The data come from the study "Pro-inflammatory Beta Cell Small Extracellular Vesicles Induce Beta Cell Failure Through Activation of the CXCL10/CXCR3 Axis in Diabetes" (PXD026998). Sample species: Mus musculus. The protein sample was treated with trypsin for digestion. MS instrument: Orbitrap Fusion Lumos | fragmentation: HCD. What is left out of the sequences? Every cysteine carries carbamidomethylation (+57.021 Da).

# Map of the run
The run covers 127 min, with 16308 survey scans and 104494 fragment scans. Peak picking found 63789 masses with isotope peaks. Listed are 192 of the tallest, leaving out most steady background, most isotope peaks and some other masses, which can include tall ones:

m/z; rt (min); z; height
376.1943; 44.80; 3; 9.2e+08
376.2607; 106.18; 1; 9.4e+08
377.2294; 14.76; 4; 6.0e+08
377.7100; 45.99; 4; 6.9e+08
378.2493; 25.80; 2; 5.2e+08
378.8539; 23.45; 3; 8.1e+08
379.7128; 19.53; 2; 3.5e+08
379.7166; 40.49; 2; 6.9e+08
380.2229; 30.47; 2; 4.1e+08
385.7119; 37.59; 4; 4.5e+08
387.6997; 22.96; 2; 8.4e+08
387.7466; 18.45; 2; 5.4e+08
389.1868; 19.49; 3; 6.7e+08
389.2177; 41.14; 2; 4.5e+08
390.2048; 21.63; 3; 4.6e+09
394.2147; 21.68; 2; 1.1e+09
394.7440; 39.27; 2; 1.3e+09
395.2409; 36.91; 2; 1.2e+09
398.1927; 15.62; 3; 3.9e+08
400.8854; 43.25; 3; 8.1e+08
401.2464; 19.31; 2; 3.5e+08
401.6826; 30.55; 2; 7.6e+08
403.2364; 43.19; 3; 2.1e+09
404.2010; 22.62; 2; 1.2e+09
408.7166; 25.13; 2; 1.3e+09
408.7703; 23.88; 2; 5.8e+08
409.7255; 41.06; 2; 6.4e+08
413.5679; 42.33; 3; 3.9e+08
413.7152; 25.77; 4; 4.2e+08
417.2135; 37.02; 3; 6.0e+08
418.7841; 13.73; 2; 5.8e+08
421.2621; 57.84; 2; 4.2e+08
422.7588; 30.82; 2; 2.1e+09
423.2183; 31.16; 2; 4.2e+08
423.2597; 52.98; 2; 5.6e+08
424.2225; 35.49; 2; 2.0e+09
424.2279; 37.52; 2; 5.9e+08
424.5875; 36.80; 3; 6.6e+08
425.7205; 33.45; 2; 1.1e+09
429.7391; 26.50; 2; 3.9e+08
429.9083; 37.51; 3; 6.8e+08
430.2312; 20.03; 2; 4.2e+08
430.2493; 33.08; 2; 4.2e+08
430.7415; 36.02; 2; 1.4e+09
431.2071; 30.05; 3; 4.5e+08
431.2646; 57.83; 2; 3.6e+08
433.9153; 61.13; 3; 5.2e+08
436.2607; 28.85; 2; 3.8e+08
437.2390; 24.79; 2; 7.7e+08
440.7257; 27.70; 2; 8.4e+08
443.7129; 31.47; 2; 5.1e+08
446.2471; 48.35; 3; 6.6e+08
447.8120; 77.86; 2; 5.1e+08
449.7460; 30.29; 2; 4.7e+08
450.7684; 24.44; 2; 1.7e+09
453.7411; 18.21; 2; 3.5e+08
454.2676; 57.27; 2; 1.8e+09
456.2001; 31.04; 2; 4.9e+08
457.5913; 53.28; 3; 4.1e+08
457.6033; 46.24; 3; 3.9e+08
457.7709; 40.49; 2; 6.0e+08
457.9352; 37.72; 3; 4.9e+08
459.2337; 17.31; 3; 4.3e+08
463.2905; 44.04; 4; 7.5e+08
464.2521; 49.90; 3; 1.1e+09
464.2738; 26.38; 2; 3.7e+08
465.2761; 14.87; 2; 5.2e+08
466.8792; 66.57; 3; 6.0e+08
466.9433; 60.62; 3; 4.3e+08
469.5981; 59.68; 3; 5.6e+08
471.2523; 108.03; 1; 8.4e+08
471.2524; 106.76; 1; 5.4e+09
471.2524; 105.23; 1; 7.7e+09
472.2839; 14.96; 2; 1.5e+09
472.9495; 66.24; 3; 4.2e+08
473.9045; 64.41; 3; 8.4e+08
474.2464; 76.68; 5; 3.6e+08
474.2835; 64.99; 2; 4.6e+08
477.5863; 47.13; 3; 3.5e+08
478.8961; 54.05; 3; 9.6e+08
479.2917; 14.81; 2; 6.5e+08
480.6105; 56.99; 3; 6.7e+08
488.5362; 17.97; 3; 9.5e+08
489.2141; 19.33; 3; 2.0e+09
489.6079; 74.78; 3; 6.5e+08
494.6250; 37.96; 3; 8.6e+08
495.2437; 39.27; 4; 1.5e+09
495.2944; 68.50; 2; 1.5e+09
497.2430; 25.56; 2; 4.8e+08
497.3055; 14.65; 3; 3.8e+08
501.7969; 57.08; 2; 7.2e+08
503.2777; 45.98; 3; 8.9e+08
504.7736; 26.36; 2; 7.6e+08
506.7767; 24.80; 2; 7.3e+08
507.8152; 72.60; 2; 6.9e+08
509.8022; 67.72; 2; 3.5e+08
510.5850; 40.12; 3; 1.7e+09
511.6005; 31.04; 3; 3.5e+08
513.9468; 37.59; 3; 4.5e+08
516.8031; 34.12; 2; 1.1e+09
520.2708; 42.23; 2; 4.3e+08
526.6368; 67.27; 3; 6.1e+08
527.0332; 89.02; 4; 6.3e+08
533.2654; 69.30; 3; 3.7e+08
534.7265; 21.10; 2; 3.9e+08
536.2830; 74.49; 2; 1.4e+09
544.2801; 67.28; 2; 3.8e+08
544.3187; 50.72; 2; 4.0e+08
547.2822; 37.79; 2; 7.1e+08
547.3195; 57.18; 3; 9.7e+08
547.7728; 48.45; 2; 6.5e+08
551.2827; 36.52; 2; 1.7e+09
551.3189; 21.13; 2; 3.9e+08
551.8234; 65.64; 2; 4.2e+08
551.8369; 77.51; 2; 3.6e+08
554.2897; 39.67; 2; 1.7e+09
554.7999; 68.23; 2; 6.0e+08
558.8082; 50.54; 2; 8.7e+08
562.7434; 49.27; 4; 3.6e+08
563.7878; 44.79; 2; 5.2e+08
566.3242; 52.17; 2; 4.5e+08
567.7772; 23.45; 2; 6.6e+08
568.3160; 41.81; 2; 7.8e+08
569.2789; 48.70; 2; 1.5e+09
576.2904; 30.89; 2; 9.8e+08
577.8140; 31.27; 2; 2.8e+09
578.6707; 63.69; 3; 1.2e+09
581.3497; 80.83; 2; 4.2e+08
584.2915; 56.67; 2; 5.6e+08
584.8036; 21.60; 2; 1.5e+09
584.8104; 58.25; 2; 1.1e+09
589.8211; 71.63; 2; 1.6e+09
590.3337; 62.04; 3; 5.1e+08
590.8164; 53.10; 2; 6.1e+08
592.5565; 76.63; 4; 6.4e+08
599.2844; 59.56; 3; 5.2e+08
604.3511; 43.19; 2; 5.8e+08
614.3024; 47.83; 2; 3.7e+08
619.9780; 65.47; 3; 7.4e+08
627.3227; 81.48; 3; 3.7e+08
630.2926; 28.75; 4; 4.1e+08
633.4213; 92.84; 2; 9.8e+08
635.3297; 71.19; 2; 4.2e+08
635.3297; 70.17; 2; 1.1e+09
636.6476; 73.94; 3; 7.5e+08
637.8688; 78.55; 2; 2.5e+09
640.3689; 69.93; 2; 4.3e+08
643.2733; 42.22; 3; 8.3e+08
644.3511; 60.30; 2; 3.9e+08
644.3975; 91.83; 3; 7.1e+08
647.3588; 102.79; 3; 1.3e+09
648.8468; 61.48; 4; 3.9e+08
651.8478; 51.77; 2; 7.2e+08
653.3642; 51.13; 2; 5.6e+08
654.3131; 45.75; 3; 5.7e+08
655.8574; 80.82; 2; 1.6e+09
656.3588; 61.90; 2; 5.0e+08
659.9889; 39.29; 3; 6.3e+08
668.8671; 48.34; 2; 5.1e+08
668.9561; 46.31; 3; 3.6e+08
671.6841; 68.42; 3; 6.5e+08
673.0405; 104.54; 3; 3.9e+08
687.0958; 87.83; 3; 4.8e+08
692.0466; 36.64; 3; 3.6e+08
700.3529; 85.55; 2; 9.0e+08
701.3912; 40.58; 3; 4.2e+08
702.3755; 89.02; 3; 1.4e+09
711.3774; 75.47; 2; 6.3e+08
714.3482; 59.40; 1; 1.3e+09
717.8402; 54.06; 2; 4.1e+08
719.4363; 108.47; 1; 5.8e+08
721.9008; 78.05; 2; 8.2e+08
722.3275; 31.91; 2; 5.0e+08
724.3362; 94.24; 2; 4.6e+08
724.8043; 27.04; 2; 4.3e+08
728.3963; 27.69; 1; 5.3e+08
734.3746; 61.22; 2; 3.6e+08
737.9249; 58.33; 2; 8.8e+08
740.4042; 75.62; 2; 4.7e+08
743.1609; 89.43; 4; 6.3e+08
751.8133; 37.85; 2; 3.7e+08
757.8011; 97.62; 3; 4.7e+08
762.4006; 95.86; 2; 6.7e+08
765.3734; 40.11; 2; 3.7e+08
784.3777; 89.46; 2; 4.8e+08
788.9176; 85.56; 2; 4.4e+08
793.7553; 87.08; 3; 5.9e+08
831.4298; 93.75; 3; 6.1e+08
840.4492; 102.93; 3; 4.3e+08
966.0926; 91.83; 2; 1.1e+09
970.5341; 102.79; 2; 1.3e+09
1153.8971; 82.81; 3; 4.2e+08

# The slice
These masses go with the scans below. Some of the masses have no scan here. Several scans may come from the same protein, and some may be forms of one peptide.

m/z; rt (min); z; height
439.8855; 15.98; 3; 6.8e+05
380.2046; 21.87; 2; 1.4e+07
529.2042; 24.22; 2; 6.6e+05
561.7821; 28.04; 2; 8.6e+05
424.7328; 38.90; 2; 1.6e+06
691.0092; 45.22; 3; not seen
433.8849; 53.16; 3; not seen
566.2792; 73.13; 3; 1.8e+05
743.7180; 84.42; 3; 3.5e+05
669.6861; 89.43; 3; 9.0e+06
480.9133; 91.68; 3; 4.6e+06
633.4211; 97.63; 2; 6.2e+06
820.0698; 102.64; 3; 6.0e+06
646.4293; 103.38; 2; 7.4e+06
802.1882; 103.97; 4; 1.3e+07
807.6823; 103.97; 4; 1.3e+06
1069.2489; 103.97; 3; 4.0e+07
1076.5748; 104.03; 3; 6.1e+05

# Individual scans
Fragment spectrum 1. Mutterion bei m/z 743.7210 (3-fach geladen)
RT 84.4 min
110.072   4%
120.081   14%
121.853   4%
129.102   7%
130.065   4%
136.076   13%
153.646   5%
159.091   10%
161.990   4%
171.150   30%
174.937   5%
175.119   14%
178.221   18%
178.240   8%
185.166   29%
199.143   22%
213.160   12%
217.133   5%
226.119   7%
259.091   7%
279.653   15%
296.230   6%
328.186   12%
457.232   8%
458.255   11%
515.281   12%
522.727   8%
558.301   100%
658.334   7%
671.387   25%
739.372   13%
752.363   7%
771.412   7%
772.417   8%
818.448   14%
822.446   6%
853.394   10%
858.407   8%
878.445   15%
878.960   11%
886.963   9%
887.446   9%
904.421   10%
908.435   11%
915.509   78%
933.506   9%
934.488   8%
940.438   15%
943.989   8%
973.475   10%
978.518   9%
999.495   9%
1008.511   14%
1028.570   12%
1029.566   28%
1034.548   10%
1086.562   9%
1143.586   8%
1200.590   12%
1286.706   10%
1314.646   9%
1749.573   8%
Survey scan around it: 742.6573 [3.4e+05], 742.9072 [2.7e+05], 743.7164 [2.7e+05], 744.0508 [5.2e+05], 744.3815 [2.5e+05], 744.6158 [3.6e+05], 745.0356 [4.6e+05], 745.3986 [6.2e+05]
What each peak is:
  175.119 y(1)
  558.301 y(5)
  279.653 y(5)²⁺
  671.387 y(6)
  818.448 y(7)
  915.509 y(8)
  458.255 y(8)²⁺
  1029.566 y(9)
  515.281 y(9)²⁺
  1143.586 y(10)
  886.963 y(16)²⁺
  199.143 b(2)
  328.186 b(3)
  457.232 b(4)
  973.475 b(9)
  1086.562 b(10)
  1200.590 b(11)
  1314.646 b(12)
  772.417 y(14)-H2O²⁺
  878.445 y(16)-NH3²⁺
  171.150 a(2)
  226.119 int(PQ)
  259.091 int(EE)
  120.081 imm F
Leading candidate: VVEEPNTFGLNNPFLPQASR
Probability correct: 0.99
From: N-acetylglucosamine-1-phosphotransferase subunit gamma (Gnptg, Q6S5C2)

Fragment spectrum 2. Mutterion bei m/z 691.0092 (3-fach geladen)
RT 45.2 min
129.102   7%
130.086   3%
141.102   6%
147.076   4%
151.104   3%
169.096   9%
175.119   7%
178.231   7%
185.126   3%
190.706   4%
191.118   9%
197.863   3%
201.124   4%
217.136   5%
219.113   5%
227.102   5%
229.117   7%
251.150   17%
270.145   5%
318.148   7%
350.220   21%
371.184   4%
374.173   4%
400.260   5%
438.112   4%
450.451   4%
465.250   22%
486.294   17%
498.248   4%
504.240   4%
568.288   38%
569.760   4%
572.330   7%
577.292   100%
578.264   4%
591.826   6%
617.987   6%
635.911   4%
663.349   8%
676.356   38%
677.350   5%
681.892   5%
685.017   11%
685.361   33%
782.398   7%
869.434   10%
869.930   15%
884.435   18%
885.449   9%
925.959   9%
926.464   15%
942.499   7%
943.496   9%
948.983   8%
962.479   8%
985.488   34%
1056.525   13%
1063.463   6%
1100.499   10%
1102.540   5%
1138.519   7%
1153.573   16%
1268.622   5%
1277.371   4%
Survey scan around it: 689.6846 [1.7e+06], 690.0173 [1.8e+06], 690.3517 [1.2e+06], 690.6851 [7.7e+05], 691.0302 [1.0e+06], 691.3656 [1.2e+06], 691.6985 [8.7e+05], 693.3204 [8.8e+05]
What each peak is: -
Leading candidate: no peptide assigned

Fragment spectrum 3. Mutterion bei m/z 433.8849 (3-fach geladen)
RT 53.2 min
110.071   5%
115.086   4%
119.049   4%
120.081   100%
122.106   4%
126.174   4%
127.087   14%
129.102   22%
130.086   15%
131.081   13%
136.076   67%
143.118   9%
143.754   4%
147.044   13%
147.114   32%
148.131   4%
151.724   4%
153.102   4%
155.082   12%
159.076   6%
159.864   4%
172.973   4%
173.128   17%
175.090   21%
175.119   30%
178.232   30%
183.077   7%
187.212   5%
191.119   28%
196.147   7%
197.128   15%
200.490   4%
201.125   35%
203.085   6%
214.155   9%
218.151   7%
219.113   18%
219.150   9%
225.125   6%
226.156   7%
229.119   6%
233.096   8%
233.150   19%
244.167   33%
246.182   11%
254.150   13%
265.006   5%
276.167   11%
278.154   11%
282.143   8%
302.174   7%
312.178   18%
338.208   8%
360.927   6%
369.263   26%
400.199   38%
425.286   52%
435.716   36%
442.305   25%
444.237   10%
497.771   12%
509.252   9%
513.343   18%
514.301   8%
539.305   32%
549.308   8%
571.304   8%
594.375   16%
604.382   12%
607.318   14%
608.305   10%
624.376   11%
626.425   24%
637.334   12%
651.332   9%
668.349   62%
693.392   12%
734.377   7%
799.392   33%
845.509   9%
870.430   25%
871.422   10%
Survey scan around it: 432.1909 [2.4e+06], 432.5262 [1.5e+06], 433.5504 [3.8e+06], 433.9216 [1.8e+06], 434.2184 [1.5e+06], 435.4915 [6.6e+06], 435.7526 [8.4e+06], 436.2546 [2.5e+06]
What each peak is: -
Leading candidate: no confident match

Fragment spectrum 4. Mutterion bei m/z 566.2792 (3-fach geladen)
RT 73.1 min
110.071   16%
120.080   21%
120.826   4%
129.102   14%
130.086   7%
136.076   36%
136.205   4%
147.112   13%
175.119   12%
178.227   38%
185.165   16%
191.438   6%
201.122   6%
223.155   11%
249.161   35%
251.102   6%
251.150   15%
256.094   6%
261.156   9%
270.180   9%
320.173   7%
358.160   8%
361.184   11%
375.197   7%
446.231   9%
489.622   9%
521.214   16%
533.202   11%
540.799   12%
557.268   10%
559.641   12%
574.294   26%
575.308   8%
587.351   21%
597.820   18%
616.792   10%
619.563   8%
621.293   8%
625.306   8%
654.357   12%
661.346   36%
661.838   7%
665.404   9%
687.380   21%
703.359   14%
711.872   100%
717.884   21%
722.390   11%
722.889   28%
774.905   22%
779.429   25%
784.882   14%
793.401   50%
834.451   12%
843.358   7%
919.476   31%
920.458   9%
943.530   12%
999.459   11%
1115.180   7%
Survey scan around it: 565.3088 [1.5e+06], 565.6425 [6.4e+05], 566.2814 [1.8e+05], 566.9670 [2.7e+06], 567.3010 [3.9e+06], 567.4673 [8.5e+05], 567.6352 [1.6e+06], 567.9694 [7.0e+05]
What each peak is: -
Leading candidate: no reliable match

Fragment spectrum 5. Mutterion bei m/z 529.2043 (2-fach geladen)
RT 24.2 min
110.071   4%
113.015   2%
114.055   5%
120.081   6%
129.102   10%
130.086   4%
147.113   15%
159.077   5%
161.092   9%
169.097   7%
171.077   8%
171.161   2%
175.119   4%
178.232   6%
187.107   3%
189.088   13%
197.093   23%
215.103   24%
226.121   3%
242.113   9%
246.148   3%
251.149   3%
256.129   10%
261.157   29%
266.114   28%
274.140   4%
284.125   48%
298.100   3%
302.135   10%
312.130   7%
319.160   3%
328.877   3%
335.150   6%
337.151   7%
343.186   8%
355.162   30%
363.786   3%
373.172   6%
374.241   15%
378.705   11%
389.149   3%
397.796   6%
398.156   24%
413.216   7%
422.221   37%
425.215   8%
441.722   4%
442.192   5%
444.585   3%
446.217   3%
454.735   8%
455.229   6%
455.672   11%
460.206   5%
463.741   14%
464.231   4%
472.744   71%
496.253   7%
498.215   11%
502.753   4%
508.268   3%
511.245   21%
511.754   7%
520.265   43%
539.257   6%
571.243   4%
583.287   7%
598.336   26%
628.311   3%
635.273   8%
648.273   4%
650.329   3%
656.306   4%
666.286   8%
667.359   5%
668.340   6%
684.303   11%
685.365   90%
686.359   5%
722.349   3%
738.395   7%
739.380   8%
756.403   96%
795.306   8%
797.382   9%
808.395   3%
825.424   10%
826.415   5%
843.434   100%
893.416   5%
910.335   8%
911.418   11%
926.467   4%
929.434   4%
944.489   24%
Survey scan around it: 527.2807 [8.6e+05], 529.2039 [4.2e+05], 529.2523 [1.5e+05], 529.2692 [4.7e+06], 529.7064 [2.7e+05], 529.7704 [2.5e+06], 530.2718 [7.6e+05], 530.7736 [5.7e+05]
What each peak is:
  175.119 y(1)
  335.150 y(2)
  498.215 y(3)
  635.273 y(4)
  795.306 y(5)
  398.156 y(5)²⁺
  910.335 y(6)
  455.672 y(6)²⁺
  110.071 imm H
  120.081 imm F
Leading candidate: FDCHYCR
Probability correct: 0.90
From: Four and a half LIM domains protein 1 (Fhl1, P97447)

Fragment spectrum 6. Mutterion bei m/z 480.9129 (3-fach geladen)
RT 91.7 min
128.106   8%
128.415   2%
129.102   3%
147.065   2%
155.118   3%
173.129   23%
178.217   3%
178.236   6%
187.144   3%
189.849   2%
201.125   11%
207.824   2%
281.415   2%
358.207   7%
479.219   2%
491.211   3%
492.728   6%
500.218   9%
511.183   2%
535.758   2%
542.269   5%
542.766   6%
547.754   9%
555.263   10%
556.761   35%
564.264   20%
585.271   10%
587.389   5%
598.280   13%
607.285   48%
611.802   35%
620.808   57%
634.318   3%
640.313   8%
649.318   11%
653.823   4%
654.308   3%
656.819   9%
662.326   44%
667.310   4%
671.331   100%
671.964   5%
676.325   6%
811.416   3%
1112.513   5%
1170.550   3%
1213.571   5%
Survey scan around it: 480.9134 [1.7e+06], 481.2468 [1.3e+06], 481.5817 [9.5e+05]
What each peak is:
  358.207 y(4)
  511.183 y(5)
  479.219 y(8)²⁺
  535.758 y(9)²⁺
  564.264 y(10)²⁺
  620.808 y(11)²⁺
  671.331 y(12)²⁺
  201.125 b(2)
  129.102 y(1)-H2O
  555.263 y(10)-H2O²⁺
  611.802 y(11)-H2O²⁺
  662.326 y(12)-H2O²⁺
  173.129 a(2)
Leading candidate: VTIGLLFWDGPGK with a calcium ion in place of two protons (+37.947 Da) (unlocalised)
Probability correct: 0.90

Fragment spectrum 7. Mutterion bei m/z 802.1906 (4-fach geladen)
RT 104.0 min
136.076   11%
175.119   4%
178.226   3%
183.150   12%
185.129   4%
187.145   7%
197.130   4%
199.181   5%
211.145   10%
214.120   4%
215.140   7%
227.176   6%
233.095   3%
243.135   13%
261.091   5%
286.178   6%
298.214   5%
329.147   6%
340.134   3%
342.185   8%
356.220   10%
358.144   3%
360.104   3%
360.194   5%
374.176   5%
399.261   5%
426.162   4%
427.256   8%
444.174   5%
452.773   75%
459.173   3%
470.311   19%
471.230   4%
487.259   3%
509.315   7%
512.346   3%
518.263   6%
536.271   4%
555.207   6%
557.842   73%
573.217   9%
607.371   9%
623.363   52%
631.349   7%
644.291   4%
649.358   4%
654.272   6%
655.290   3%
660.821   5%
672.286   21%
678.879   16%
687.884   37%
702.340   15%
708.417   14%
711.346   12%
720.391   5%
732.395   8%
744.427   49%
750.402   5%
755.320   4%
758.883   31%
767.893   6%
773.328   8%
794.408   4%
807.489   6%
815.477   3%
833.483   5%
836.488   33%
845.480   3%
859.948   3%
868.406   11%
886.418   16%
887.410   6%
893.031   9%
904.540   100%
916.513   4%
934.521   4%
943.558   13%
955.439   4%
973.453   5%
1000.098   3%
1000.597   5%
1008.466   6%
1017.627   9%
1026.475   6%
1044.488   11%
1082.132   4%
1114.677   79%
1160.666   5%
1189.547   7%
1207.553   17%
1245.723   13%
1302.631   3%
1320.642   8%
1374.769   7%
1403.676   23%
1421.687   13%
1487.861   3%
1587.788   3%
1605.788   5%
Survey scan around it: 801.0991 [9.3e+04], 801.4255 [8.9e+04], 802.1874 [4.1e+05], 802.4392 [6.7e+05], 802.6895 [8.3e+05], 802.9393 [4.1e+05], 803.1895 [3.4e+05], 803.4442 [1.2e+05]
What each peak is:
  175.119 y(1)
  470.311 y(4)
  607.371 y(5)
  708.417 y(6)
  807.489 y(7)
  904.540 y(8)
  452.773 y(8)²⁺
  1017.627 y(9)
  509.315 y(9)²⁺
  1114.677 y(10)
  557.842 y(10)²⁺
  1245.723 y(11)
  623.363 y(11)²⁺
  1374.769 y(12)
  687.884 y(12)²⁺
  744.427 y(13)²⁺
  836.488 y(15)²⁺
  893.031 y(16)²⁺
  943.558 y(17)²⁺
  1000.098 y(18)²⁺
  1160.666 y(21)²⁺
  214.120 b(3)
  329.147 b(4)
  444.174 b(5)
  573.217 b(6)
  672.286 b(7)
  773.328 b(8)
  886.418 b(9)
  973.453 b(10)
  1044.488 b(11)
  1207.553 b(12)
  1320.642 b(13)
  1421.687 b(14)
  1000.597 y(9)-NH3
  678.879 y(12)-H2O²⁺
  426.162 b(5)-H2O
  555.207 b(6)-H2O
  654.272 b(7)-H2O
  755.320 b(8)-H2O
  868.406 b(9)-H2O
  955.439 b(10)-H2O
  1026.475 b(11)-H2O
  1189.547 b(12)-H2O
  1302.631 b(13)-H2O
  1403.676 b(14)-H2O
  1587.788 b(16)-H2O
  644.291 a(7)
  183.150 int(PL-CO)
  185.129 int(IA)
  187.145 int(TL-CO)
  197.130 int(PV)
  199.181 int(LL-CO)
  211.145 int(PL)
  215.140 int(TL)
  227.176 int(LL)
  233.095 int(EM-CO)
  243.135 int(LE)
  261.091 int(EM)
  286.178 int(TIA)
  298.214 int(IAL)
  340.134 int(EMP-H2O)
  342.185 int(MPL)
  356.220 int(LLE)
  358.144 int(EMP)
  360.104 int(DDE)
  374.176 int(LEM)
  399.261 int(ITIA)
  427.256 int(ALLE)
  459.173 int(VDDE)
  471.230 int(LEMP)
  487.259 int(LLEM)
  136.076 imm Y
Leading candidate: GGVDDEVTLSAYITIALLEMPLPVTHPVVR
Probability correct: 0.99

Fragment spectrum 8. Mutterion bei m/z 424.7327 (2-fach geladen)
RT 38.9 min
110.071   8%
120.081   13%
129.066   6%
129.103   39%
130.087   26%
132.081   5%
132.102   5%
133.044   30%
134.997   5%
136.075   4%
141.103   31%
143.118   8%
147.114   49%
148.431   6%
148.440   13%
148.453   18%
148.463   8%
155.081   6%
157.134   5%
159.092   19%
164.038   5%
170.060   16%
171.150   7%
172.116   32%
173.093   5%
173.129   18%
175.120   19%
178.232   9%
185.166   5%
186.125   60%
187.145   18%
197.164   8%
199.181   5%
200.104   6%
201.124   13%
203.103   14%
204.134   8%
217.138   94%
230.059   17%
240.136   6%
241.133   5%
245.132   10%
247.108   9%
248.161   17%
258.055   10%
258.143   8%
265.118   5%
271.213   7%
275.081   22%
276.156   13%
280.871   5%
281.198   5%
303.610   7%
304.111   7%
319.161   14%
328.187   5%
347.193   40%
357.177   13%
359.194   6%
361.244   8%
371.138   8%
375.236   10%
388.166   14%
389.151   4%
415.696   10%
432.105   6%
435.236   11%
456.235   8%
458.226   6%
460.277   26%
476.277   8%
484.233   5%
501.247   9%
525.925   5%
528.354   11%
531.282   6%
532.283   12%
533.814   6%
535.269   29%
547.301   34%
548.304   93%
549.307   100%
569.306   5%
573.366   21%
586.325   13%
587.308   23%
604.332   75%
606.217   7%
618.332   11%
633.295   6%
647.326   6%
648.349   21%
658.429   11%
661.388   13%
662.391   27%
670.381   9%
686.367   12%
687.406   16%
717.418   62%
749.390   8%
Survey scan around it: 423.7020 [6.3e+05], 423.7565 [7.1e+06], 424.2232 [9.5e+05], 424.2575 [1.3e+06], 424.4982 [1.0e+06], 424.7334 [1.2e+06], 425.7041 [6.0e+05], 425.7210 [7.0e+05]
What each peak is:
  147.114 y(1)
  248.161 y(2)
  361.244 y(3)
  476.277 y(4)
  604.332 y(5)
  717.418 y(6)
  245.132 b(2)
  129.103 y(1)-H2O
  130.087 y(1)-NH3
  586.325 y(5)-H2O
  587.308 y(5)-NH3
  217.138 a(2)
  357.177 int(LQD)
  458.226 int(QDLT)
Leading candidate: MLQDLTK
Probability correct: 0.99
From: Glutamine-dependent NAD(+) synthetase (Nadsyn1, Q711T7)
Probably mixed in: AGALCLSR (2+), giving b(2) 129.066, y(1) 175.120, b(3) 200.104, y(3) 375.236, y(4) 535.269, y(5) 648.349

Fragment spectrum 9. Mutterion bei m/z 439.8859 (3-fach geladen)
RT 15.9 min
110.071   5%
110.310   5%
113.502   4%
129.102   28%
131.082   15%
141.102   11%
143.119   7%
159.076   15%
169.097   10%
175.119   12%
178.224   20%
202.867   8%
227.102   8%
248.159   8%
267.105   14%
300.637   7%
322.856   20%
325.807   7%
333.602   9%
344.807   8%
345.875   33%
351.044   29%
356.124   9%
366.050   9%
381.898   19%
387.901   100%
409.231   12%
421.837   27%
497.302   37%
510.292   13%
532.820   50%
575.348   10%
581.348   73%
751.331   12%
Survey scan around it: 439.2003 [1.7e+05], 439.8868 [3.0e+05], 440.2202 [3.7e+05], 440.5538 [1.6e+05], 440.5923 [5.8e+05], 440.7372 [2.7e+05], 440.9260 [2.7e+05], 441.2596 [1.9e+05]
What each peak is: -
Leading candidate: not identified

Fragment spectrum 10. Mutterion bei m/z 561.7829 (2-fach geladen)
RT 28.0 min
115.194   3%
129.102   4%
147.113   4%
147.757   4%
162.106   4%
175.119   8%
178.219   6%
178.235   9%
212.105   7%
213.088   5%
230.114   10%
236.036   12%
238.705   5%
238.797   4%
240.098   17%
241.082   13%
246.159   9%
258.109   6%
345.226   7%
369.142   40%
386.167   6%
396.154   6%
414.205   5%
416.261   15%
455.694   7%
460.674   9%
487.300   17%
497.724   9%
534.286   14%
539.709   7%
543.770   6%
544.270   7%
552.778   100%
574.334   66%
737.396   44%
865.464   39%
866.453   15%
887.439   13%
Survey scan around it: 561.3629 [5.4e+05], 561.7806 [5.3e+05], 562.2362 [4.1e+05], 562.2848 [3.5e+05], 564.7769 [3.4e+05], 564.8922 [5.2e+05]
What each peak is:
  175.119 y(1)
  246.159 y(2)
  345.226 y(3)
  416.261 y(4)
  487.300 y(5)
  574.334 y(6)
  737.396 y(7)
  865.464 y(8)
  258.109 b(2)
  386.167 b(3)
  240.098 b(2)-H2O
  241.082 b(2)-NH3
  369.142 b(3)-NH3
  230.114 a(2)
  552.778 precursor-H2O²⁺
Leading candidate: QEQYSAAVAR
Probability correct: 0.99

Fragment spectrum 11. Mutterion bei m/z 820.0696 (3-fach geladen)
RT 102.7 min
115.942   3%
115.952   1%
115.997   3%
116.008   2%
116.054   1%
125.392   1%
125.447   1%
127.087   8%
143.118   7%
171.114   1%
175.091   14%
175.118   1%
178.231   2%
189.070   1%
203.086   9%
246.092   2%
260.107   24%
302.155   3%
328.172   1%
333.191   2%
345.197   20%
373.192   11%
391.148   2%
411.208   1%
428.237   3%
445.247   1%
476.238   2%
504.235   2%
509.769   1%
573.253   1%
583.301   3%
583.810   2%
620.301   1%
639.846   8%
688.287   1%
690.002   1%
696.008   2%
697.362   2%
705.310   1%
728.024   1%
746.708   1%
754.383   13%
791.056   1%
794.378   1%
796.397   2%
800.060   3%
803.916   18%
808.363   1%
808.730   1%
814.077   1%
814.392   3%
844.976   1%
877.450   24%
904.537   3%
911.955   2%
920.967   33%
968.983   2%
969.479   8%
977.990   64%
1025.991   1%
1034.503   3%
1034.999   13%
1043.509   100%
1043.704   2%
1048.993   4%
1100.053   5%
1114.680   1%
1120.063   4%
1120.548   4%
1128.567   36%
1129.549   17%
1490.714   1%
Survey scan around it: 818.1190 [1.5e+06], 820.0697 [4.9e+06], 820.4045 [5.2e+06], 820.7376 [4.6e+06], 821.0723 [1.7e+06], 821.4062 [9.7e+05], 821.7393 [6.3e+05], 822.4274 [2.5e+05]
What each peak is:
  175.118 y(1)
  333.191 y(3)
  620.301 y(6)
  445.247 y(8)²⁺
  509.769 y(9)²⁺
  583.301 y(10)²⁺
  639.846 y(11)²⁺
  697.362 y(12)²⁺
  754.383 y(13)²⁺
  803.916 y(14)²⁺
  877.450 y(15)²⁺
  920.967 y(16)²⁺
  977.990 y(17)²⁺
  1043.509 y(18)²⁺
  1100.053 y(19)²⁺
  1128.567 y(20)²⁺
  203.086 b(2)
  260.107 b(3)
  373.192 b(4)
  504.235 b(5)
  705.310 b(7)
  1490.714 y(13)-NH3
  911.955 y(16)-H2O²⁺
  968.983 y(17)-H2O²⁺
  969.479 y(17)-NH3²⁺
  1034.503 y(18)-H2O²⁺
  1034.999 y(18)-NH3²⁺
  688.287 b(7)-NH3
  175.091 a(2)
  345.197 a(4)
  476.238 a(5)
  814.392 precursor-NH3³⁺
  143.118 int(GI-CO)
  171.114 int(GI)
  189.070 int(MG)
  246.092 int(MN)
  302.155 int(MGI)
Leading candidate: AMGIMNSFVNDIFERIASEASR
Probability correct: 0.99
From: Histone H2B type 1-F/J/L (H2bc7, P10853) (or a close relative)

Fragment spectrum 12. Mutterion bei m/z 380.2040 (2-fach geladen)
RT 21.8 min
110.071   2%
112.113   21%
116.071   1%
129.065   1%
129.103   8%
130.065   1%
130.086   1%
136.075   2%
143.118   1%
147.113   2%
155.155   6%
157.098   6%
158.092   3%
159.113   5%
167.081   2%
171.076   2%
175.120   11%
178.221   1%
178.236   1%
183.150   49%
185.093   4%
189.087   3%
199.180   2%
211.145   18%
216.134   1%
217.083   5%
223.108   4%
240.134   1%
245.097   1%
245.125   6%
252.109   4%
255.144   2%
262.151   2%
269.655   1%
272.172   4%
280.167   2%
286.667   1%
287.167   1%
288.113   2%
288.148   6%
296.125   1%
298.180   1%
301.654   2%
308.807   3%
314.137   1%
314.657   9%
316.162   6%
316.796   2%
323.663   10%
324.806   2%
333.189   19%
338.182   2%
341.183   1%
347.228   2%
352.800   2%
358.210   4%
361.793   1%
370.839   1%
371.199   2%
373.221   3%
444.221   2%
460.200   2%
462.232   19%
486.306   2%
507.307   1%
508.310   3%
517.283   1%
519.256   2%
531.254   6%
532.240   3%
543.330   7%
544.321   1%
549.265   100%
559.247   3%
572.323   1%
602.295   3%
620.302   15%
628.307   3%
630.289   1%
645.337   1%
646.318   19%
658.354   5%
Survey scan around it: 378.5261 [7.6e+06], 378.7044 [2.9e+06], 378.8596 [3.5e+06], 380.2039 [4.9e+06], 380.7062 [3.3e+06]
Compared with scan 11, the neutral mass is about 1698.79 Da lighter. The peaks in common include that scan's y(1), y(3) and y(6).
What each peak is:
  175.120 y(1)
  262.151 y(2)
  333.189 y(3)
  462.232 y(4)
  549.265 y(5)
  620.302 y(6)
  211.145 b(2)
  298.180 b(3)
  158.092 y(1)-NH3
  245.125 y(2)-NH3
  316.162 y(3)-NH3
  444.221 y(4)-H2O
  223.108 y(4)-NH3²⁺
  531.254 y(5)-H2O
  532.240 y(5)-NH3
  602.295 y(6)-H2O
  280.167 b(3)-H2O
  112.113 a(1)
  183.150 a(2)
  371.199 precursor-H2O²⁺
  189.087 int(SE-CO)
  217.083 int(SE)
Leading candidate: [+26.0157]-IASEASR
Probability correct: 0.55
From: Histone H2B type 1-F/J/L (H2bc7, P10853) (or a close relative), if the peptide is right

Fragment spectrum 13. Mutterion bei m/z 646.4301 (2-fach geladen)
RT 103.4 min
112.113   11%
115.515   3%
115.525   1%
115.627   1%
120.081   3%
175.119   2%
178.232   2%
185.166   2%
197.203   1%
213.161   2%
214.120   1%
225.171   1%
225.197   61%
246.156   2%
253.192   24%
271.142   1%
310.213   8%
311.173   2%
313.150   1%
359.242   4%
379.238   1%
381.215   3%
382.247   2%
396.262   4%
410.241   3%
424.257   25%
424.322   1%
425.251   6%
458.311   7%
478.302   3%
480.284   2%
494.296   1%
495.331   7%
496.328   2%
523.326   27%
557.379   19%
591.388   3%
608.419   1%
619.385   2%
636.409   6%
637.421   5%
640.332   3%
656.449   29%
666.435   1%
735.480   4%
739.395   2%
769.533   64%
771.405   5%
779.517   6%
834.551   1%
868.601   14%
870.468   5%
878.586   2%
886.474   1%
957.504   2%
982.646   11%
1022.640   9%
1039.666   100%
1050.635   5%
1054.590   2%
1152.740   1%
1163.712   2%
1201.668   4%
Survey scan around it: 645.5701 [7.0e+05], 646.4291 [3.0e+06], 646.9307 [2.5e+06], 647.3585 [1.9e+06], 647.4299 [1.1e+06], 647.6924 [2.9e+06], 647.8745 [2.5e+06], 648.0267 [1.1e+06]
What each peak is:
  175.119 y(1)
  246.156 y(2)
  359.242 y(3)
  458.311 y(4)
  557.379 y(5)
  656.449 y(6)
  769.533 y(7)
  868.601 y(8)
  982.646 y(9)
  1039.666 y(10)
  253.192 b(2)
  310.213 b(3)
  424.257 b(4)
  523.326 b(5)
  636.409 b(6)
  735.480 b(7)
  834.551 b(8)
  1022.640 y(10)-NH3
  619.385 b(6)-NH3
  112.113 a(1)
  225.197 a(2)
  396.262 a(4)
  495.331 a(5)
  608.419 a(6)
  637.421 precursor-H2O²⁺
  185.166 int(VL-CO)
  213.161 int(VL)
  214.120 int(NV)
  271.142 int(GNV)
Leading candidate: [+26.0157]-LLGNVLVVVLAR
Probability correct: 0.85

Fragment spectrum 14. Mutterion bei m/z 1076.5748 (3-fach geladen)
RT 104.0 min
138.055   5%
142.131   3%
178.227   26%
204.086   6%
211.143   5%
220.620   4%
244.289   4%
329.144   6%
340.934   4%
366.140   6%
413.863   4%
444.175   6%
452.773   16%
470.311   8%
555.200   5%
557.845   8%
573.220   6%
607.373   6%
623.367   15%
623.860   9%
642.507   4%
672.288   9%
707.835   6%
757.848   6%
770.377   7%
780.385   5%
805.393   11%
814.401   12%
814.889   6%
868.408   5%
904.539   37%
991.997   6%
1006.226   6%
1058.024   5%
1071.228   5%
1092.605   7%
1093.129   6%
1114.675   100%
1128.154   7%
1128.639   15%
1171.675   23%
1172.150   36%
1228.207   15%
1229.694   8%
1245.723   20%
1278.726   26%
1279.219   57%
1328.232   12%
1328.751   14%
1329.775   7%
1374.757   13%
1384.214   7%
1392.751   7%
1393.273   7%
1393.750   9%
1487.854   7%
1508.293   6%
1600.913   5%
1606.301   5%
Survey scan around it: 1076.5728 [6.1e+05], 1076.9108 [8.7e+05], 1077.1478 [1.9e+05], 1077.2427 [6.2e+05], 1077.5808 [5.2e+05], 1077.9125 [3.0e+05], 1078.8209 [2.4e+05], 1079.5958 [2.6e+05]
What each peak is: -
Leading candidate: unknown

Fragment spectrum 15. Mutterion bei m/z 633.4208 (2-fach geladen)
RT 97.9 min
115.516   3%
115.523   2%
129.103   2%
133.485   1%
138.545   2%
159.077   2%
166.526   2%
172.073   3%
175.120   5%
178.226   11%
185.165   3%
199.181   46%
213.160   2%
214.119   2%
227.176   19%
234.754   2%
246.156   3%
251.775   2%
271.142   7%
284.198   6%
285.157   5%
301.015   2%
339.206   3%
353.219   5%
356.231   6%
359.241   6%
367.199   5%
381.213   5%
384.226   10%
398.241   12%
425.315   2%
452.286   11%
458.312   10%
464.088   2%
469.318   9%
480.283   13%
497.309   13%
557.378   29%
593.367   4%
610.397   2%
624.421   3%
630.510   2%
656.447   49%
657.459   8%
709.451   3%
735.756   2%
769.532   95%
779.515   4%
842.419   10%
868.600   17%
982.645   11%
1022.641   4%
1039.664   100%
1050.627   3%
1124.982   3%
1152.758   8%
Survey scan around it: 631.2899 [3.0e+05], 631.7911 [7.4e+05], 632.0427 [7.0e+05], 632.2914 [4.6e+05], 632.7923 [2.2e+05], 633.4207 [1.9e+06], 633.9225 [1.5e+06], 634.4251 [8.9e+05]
Relative to scan 13, this peptide measures about 26.02 Da lighter. Shared peaks include that scan's y(3), y(4), y(5), y(6), y(7), y(8), y(9) and y(10). Moved by the same mass: that scan's b(2) to 227.176, b(3) to 284.198, b(4) to 398.241, b(5) to 497.309, b(6) to 610.397.
What each peak is:
  175.120 y(1)
  246.156 y(2)
  359.241 y(3)
  458.312 y(4)
  557.378 y(5)
  656.447 y(6)
  769.532 y(7)
  868.600 y(8)
  982.645 y(9)
  1039.664 y(10)
  1152.758 y(11)
  227.176 b(2)
  284.198 b(3)
  398.241 b(4)
  497.309 b(5)
  610.397 b(6)
  1022.641 y(10)-NH3
  381.213 b(4)-NH3
  480.283 b(5)-NH3
  593.367 b(6)-NH3
  199.181 a(2)
  469.318 a(5)
  624.421 precursor-H2O²⁺
  172.073 int(GN)
  185.165 int(VL-CO)
  213.160 int(VL)
  214.119 int(NV)
  271.142 int(GNV)
  285.157 int(LGN)
  384.226 int(LGNV)
Leading candidate: LLGNVLVVVLAR
Probability correct: 0.99

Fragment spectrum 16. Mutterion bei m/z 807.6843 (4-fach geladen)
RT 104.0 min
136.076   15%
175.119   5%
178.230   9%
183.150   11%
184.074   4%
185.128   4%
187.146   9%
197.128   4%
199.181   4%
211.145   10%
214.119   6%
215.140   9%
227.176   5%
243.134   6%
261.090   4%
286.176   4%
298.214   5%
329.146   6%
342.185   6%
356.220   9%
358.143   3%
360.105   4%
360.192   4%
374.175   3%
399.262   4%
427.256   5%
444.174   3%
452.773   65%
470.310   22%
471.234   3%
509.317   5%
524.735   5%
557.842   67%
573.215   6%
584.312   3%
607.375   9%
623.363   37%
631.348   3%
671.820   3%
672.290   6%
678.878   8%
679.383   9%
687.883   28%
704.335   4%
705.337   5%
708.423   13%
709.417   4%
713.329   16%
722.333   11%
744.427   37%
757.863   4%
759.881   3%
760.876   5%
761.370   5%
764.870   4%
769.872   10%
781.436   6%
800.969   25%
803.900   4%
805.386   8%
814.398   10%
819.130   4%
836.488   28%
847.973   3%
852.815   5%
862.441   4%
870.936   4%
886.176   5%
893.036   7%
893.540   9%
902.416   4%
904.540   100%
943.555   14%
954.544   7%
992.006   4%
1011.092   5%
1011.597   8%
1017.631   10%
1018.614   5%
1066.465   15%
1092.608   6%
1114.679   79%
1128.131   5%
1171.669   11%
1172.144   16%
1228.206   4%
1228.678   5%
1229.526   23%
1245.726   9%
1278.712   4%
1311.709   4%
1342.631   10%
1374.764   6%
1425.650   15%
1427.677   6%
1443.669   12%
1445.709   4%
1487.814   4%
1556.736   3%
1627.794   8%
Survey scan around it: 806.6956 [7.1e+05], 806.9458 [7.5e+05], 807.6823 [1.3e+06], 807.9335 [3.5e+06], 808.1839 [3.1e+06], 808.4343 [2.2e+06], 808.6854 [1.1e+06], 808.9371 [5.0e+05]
What each peak is: -
Leading candidate: not identified

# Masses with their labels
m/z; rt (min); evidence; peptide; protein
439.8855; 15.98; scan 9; unknown; -
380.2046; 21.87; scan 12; [+26.0157]-IASEASR (uncertain); H2bc7 (or a close relative), if the peptide is right
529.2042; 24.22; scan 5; FDCHYCR; Fhl1
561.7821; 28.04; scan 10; QEQYSAAVAR; -
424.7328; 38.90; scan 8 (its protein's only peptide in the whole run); MLQDLTK; Nadsyn1 (rests on one peptide)
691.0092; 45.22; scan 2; unknown; -
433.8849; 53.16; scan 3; unknown; -
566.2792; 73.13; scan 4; unknown; -
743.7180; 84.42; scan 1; VVEEPNTFGLNNPFLPQASR; Gnptg
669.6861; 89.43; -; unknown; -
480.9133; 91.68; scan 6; VTIGLLFWDGPGK + a calcium ion in place of two protons (+37.947 Da) (site open); -
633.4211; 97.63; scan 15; LLGNVLVVVLAR; -
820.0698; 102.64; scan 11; AMGIMNSFVNDIFERIASEASR; H2bc7 (or a close relative)
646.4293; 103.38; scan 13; [+26.0157]-LLGNVLVVVLAR; -
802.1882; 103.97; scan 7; GGVDDEVTLSAYITIALLEMPLPVTHPVVR; -
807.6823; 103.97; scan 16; unknown; -
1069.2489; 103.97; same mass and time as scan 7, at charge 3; GGVDDEVTLSAYITIALLEMPLPVTHPVVR; -
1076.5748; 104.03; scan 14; unknown; -